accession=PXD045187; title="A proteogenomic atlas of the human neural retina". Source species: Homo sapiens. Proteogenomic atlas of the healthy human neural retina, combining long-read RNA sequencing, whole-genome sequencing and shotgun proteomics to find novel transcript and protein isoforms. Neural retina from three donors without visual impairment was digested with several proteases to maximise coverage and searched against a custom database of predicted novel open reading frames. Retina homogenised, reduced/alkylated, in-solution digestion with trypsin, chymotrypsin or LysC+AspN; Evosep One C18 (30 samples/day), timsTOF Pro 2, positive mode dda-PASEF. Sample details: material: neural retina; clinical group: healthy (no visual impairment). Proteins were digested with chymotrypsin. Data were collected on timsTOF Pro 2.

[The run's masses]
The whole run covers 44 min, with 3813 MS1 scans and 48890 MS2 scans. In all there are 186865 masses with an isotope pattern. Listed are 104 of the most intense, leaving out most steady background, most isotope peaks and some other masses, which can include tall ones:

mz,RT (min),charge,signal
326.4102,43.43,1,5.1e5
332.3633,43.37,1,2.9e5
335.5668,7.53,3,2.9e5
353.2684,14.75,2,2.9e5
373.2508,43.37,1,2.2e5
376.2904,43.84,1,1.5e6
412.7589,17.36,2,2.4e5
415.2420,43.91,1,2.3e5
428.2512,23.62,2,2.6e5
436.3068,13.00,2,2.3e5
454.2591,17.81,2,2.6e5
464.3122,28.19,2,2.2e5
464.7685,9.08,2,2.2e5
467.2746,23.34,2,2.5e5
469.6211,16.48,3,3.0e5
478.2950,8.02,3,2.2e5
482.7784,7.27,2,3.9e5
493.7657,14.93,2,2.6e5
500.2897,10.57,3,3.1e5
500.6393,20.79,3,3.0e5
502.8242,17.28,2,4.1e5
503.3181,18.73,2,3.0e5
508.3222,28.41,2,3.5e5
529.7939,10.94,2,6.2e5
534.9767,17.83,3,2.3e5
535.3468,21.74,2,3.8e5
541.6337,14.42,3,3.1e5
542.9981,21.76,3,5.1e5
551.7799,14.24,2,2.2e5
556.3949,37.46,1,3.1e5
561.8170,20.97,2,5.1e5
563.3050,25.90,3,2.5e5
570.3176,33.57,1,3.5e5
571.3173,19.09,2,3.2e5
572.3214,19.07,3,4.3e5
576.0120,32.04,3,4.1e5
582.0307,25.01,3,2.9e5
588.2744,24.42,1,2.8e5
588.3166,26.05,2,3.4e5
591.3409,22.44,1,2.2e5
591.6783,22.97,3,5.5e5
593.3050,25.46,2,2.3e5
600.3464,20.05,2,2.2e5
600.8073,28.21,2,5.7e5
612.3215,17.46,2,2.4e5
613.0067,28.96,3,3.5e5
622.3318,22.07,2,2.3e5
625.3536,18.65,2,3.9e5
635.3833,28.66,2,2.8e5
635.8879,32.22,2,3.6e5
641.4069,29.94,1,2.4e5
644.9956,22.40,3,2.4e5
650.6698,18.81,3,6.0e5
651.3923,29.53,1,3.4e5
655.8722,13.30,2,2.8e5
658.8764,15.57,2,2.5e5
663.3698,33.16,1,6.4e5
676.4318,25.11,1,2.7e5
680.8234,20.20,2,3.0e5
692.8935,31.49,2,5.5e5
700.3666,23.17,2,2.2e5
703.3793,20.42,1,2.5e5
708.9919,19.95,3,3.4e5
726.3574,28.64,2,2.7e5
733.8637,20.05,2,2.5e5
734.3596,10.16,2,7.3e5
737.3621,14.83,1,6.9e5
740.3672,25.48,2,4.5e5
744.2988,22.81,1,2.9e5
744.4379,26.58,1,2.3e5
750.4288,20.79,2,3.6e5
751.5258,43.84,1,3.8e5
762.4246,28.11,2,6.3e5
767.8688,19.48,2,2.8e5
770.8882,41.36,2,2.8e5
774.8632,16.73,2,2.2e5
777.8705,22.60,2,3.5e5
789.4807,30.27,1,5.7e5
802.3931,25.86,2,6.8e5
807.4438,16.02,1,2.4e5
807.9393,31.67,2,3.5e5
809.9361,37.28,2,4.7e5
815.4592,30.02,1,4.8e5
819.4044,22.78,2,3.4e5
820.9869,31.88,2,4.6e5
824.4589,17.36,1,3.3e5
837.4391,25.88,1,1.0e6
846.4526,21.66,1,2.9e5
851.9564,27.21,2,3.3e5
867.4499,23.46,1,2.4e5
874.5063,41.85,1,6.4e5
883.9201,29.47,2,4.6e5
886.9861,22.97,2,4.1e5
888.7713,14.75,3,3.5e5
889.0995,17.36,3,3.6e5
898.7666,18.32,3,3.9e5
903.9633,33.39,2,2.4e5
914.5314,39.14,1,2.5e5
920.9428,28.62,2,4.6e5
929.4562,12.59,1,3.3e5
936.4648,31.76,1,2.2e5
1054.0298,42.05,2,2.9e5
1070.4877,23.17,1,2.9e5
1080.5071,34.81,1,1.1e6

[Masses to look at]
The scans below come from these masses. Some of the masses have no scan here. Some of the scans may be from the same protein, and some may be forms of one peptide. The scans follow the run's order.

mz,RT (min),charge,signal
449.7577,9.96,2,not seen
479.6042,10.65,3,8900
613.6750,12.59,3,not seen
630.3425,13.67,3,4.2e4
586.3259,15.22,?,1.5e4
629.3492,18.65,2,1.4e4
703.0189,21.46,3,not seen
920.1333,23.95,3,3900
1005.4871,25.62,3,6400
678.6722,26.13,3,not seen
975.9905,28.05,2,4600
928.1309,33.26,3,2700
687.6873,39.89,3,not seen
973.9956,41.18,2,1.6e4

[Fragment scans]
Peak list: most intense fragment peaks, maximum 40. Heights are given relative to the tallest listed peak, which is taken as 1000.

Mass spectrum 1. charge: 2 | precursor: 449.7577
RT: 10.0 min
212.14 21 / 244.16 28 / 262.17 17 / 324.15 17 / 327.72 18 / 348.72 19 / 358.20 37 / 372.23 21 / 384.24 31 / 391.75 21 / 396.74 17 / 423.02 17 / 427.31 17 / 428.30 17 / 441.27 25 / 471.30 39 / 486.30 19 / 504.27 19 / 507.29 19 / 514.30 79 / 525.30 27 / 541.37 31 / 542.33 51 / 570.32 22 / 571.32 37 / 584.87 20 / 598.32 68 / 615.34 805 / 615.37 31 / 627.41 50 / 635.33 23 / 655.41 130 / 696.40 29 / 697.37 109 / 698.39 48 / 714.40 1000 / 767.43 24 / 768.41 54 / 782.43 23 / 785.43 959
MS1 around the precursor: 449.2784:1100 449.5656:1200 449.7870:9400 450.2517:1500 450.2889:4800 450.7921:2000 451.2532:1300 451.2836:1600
Fragment matches:
570.32,y5
698.39,y6 +K
785.43,y7 +S
514.30,b5
615.34,b6 +T
372.23,b7^2+ +K
767.43,y7-H2O
768.41,y7-NH3
598.32,b6-NH3
486.30,a5
Sequence: LSKNATKH, probability 95%

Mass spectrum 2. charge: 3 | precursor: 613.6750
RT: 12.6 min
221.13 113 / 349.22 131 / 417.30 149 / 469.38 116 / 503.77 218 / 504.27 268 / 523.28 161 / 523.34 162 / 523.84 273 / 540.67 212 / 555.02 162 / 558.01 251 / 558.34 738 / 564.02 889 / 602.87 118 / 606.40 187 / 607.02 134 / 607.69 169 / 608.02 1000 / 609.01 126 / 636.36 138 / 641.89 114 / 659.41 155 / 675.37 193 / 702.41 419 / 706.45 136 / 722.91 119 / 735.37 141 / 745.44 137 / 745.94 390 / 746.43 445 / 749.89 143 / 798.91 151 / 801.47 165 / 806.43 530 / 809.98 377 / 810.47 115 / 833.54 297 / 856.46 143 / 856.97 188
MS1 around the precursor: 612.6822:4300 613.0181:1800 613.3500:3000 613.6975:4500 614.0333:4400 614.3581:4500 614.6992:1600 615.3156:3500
Fragment matches:
636.36,y6
749.89,y14^2+
806.43,y15^2+ +L
833.54,b7
702.41,b13^2+
745.94,b14^2+ +S
809.98,b15^2+ +K
675.37,y7-H2O
801.47,b15-NH3^2+
607.69,precursor-H2O^3+
608.02,precursor-NH3^3+
746.43,b14^2+ 13C
810.47,b15^2+ 13C
Sequence: KVLKQVHPDTGISSKAM, probability 90%

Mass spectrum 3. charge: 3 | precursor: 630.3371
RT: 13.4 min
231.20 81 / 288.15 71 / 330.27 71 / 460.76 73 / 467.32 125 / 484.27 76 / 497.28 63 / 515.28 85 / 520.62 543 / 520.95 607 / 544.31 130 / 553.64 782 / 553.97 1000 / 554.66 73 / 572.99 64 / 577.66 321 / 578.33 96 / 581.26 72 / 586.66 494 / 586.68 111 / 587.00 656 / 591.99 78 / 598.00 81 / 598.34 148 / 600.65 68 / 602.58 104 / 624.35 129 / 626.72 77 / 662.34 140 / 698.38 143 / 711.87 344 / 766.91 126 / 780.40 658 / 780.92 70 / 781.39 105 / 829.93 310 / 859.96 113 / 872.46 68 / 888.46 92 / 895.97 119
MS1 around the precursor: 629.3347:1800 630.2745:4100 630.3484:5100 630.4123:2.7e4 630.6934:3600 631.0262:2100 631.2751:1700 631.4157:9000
Fragment matches:
766.91,y13^2+
859.96,y15^2+ +GE
497.28,b9^2+
662.34,b12^2+ +SQD
711.87,b13^2+ +V
780.40,b14^2+ +H
829.93,b15^2+ +V
624.35,precursor-H2O^3+
Sequence: VAGEKRQHSSQDVHVVL, probability 90%

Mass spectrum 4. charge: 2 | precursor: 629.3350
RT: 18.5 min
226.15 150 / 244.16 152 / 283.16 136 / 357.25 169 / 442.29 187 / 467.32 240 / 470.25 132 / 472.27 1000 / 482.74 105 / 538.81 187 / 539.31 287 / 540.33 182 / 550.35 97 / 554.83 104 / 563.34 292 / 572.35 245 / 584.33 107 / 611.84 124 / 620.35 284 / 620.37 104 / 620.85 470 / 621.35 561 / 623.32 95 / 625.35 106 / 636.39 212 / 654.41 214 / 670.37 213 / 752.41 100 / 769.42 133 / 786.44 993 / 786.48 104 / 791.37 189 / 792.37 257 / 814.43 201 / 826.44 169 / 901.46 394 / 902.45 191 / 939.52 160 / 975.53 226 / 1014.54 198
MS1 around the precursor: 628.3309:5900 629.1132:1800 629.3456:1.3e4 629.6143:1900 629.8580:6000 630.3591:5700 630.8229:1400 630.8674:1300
Fragment matches:
786.44,y7
901.46,y8 +D
1014.54,y9 +I
826.44,b7
939.52,b8 +L
470.25,b8^2+
769.42,y7-NH3
620.35,precursor-H2O^2+
620.85,precursor-NH3^2+
621.35,precursor-NH3^2+ 13C
902.45,y8 13C
Sequence: DKIDPEKLSVN, probability 99%

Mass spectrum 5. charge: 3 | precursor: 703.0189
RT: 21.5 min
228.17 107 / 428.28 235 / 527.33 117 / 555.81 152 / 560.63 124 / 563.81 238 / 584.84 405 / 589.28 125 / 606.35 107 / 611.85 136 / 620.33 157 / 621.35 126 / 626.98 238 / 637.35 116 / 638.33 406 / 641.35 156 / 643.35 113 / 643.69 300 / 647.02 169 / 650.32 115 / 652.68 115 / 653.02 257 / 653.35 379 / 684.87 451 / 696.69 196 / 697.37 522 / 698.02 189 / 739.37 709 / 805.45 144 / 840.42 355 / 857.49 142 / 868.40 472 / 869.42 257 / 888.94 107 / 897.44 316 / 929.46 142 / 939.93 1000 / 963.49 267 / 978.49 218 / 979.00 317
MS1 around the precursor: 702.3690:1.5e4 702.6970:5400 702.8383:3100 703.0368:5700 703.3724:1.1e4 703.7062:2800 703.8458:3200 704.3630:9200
Fragment matches:
638.33,y5
739.37,y6 +T
868.40,y7 +E
840.42,y14^2+
897.44,y15^2+ +N
653.35,b6
563.81,b10^2+
620.33,b11^2+ +L
684.87,b12^2+ +E
963.49,b17^2+
888.94,y15-NH3^2+
611.85,b11-NH3^2+
697.37,precursor-NH3^3+
869.42,y7 13C
Sequence: LSINPQKDETLETEKAQY, probability 90%

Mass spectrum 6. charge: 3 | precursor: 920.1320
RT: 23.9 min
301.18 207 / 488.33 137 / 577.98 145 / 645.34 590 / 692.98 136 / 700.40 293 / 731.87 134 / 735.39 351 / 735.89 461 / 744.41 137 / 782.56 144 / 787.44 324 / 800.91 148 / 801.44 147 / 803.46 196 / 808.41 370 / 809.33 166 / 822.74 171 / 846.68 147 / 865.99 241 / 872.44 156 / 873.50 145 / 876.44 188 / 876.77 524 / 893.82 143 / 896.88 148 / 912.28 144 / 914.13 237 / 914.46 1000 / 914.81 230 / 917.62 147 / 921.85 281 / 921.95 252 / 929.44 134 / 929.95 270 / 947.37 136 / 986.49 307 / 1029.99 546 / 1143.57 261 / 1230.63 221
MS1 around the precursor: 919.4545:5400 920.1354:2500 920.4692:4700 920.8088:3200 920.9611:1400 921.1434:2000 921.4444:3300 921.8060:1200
Fragment matches:
488.33,y4
700.40,y6 +PD
787.44,y7 +S
1143.57,y11
735.39,y14^2+ +PTQ
929.44,y18^2+
645.34,b12^2+
744.41,b14^2+ +PT
808.41,b15^2+ +Q
872.44,b17^2+ +GA
929.95,b18^2+ +D
986.49,b19^2+ +L
1029.99,b20^2+ +S
735.89,b14-NH3^2+
914.13,precursor-H2O^3+
914.46,precursor-NH3^3+
Sequence: VKLKETCVSGEDPTQGADLSPDEKVL, probability 90%

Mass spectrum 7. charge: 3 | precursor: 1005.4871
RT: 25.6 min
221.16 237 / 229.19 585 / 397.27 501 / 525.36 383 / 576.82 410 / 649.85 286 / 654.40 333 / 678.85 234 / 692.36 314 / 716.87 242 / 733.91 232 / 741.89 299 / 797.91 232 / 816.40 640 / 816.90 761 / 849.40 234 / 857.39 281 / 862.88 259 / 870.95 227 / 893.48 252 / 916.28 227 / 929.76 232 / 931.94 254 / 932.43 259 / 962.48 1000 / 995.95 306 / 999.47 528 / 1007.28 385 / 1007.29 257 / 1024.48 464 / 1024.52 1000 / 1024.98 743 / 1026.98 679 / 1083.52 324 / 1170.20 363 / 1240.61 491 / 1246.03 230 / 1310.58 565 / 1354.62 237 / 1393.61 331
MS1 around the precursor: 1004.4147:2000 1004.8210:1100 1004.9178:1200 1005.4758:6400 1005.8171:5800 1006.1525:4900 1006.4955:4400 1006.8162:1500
Fragment matches:
654.40,y6
1024.52,y10
576.82,y11^2+ +Q
692.36,y14^2+ +SGS
741.89,y15^2+ +V
1026.98,y20^2+
1083.52,y21^2+ +L
849.40,b7
962.48,b8 +L
816.40,b14^2+
931.94,b17^2+ +SGS
995.95,b18^2+ +Q
1024.48,b19^2+ +G
1393.61,b26^2+
999.47,precursor-H2O^3+
816.90,b14^2+ 13C
932.43,b17^2+ 13C
1024.98,b19^2+ 13C
Sequence: AEYEKVELPSEEQVSGSQGPSEEKPAPL, probability 90%

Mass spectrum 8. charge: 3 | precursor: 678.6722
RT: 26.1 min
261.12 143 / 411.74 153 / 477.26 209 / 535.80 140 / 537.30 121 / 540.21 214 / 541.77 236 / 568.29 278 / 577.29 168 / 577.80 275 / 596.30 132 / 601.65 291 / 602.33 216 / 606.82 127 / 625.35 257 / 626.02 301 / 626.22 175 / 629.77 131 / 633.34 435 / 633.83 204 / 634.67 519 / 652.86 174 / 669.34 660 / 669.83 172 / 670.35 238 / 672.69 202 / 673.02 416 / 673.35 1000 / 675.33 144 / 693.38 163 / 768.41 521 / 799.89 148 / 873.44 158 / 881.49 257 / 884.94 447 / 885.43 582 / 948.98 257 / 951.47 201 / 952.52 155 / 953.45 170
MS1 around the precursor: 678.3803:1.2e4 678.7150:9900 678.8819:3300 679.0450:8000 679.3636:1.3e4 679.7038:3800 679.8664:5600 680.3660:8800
Fragment matches:
669.34,y6
768.41,y7 +V
881.49,y8 +L
952.52,y9 +A
606.82,y11^2+ +ME
799.89,y14^2+ +QEE
884.94,y16^2+ +GI
948.98,y17^2+ +K
693.38,b6
953.45,b8 +EM
541.77,b9^2+ +E
577.29,b10^2+ +A
633.83,b11^2+ +L
873.44,b15^2+
951.47,b17^2+ +GV
675.33,b6-H2O
568.29,b10-H2O^2+
672.69,precursor-H2O^3+
673.02,precursor-NH3^3+
670.35,y6 13C
885.43,y16^2+ 13C
Sequence: HKGIQEEMEALVKDHGVN, probability 99%

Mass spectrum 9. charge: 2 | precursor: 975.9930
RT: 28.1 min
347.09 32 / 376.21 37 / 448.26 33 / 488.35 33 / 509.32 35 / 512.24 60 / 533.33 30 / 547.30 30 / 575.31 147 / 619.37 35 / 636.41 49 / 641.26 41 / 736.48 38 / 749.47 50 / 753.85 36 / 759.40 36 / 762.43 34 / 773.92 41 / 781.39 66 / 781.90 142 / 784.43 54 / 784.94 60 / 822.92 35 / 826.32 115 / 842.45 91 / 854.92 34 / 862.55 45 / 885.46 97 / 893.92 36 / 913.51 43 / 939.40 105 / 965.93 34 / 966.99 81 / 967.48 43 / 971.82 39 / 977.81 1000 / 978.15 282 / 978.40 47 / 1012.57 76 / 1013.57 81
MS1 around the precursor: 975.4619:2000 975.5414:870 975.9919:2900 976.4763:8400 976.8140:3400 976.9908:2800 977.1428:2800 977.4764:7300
Fragment matches:
826.32,y7
939.40,y8 +L
913.51,b8
1012.57,b9 +V
784.43,b14^2+
885.46,b16^2+ +DS
966.99,precursor-H2O^2+
967.48,precursor-NH3^2+
784.94,b14^2+ 13C
1013.57,b9 13C
Sequence: FVEAQPKIVLGQEQDSY, probability 90%

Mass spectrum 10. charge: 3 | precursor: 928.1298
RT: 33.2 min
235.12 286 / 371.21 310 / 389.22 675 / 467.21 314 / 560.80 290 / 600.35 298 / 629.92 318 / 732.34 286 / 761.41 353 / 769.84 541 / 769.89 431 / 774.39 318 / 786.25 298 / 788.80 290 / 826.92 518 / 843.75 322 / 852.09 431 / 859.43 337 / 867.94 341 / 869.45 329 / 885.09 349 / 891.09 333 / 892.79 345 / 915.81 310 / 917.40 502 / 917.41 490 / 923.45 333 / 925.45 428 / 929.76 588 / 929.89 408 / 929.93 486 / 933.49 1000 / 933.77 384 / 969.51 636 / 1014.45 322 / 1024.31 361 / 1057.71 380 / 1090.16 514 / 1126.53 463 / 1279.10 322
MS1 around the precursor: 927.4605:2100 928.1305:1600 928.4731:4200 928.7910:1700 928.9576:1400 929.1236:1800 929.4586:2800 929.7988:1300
Fragment matches:
732.34,y6
917.41,y8 +AN
769.89,b14^2+
933.49,b17^2+ +ITI
869.45,y16-H2O^2+
969.51,y18-H2O^2+
867.94,b16-H2O^2+
Sequence: SRPEEVEAEAVNRAITIANQTNC[Carbamidomethyl]PL, probability 60%

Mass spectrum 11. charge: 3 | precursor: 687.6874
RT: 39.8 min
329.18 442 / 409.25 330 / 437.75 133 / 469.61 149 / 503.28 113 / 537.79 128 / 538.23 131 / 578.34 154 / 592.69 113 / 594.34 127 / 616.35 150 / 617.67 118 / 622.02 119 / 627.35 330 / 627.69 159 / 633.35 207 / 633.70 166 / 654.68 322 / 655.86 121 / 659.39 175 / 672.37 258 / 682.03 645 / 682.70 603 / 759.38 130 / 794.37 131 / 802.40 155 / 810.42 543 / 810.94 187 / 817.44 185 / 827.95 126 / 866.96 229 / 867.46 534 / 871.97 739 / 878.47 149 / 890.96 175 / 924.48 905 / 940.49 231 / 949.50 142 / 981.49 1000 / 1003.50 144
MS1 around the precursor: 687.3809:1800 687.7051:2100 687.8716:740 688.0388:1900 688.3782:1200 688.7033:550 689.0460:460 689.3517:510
Fragment matches:
503.28,y4
659.39,y5 +R
817.44,y7 +AS
1003.50,y9 +GE
537.79,y10^2+ +A
672.37,y12^2+ +RI
810.42,y14^2+ +FE
866.96,y15^2+ +I
924.48,y16^2+ +D
981.49,y17^2+ +N
871.97,b16^2+
940.49,b17^2+ +H
827.95,b15-NH3^2+
682.03,precursor-NH3^3+
Sequence: VNDIFERIAGEASRLAHY, probability 99%

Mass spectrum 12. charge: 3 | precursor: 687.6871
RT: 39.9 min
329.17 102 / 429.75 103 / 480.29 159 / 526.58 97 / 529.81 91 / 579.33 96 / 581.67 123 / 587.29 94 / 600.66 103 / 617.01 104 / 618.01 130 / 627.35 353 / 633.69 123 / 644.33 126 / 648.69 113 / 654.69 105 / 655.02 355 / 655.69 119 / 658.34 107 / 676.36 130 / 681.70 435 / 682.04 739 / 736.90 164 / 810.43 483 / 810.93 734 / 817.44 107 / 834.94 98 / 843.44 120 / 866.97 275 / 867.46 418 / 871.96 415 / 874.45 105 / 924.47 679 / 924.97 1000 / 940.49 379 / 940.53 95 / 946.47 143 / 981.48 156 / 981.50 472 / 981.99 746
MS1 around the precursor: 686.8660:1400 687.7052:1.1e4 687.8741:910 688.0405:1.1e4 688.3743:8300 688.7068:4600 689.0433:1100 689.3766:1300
Same precursor as scan 11 and at about the same time. Recurring here: scan 11's b16^2+, b17^2+, y7, y14^2+, y15^2+, y16^2+ and y17^2+.
Fragment matches:
817.44,y7
946.47,y8 +E
736.90,y13^2+
810.43,y14^2+ +F
866.97,y15^2+ +I
924.47,y16^2+ +D
981.50,y17^2+ +N
874.45,b7
658.34,b12^2+
871.96,b16^2+
940.49,b17^2+ +H
681.70,precursor-H2O^3+
682.04,precursor-NH3^3+
810.93,y14^2+ 13C
867.46,y15^2+ 13C
924.97,y16^2+ 13C
981.99,y17^2+ 13C
Sequence: VNDIFERIAGEASRLAHY, probability 99%

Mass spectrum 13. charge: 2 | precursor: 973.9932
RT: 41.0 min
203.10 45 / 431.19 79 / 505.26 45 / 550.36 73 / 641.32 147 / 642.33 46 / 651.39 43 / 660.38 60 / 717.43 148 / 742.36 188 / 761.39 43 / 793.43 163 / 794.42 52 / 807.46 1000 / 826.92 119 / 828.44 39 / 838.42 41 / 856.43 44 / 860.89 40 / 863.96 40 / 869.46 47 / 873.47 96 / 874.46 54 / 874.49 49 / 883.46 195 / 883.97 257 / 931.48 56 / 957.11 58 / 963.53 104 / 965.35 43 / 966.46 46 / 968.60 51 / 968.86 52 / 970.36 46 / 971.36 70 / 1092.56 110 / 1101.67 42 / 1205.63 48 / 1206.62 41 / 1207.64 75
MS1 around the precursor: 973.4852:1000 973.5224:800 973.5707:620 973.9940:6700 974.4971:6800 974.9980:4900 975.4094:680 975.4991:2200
Fragment matches:
550.36,y4
793.43,y6 +QD
963.53,y8 +GI
1092.56,y9 +E
1205.63,y10 +L
807.46,y14^2+
641.32,b6
742.36,b7 +T
826.92,b15^2+
883.46,b16^2+ +L
863.96,y15-H2O^2+
966.46,b9-H2O
874.46,b16-H2O^2+
642.33,b6 13C
794.42,y6 13C
883.97,b16^2+ 13C
1206.62,y10 13C
Sequence: SDMPPLTLEGIQDRVLY, probability 99%

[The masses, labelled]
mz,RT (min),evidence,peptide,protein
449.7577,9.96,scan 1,LSKNATKH,PDILT
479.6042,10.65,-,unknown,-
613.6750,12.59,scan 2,KVLKQVHPDTGISSKAM,H2BC5 (or a close relative)
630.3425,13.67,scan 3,VAGEKRQHSSQDVHVVL,NSFL1C
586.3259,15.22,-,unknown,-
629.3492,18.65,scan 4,DKIDPEKLSVN,NDUFAB1
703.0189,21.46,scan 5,LSINPQKDETLETEKAQY,ACTR1A
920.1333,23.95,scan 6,VKLKETCVSGEDPTQGADLSPDEKVL,AKAP12
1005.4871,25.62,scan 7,AEYEKVELPSEEQVSGSQGPSEEKPAPL,AKAP12
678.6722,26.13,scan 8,HKGIQEEMEALVKDHGVN,DPYSL2
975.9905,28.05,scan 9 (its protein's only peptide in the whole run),FVEAQPKIVLGQEQDSY,APCS (rests on one peptide)
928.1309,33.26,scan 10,SRPEEVEAEAVNRAITIANQTNC[Carbamidomethyl]PL (uncertain),"DPYSL2, if the peptide is right"
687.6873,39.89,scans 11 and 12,VNDIFERIAGEASRLAHY,H2BC5 (or a close relative)
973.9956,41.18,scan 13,SDMPPLTLEGIQDRVLY,NDUFAB1

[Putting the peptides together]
- Scans 2, 11 and 12: 2 peptides of Histone H2B type 1-D (H2BC5, P58876). These scans cover residues 44-60 and 67-84 of its 126 residues. Each could also come from a close relative.
- Scans 4 and 13: 2 peptides of Acyl carrier protein, mitochondrial (NDUFAB1, O14561). These scans cover residues 69-85 and 91-101 of its 156 residues.
- Scans 6 and 7: 2 peptides of A-kinase anchor protein 12 (AKAP12, Q02952). These scans cover residues 372-399 and 464-489 of its 1782 residues.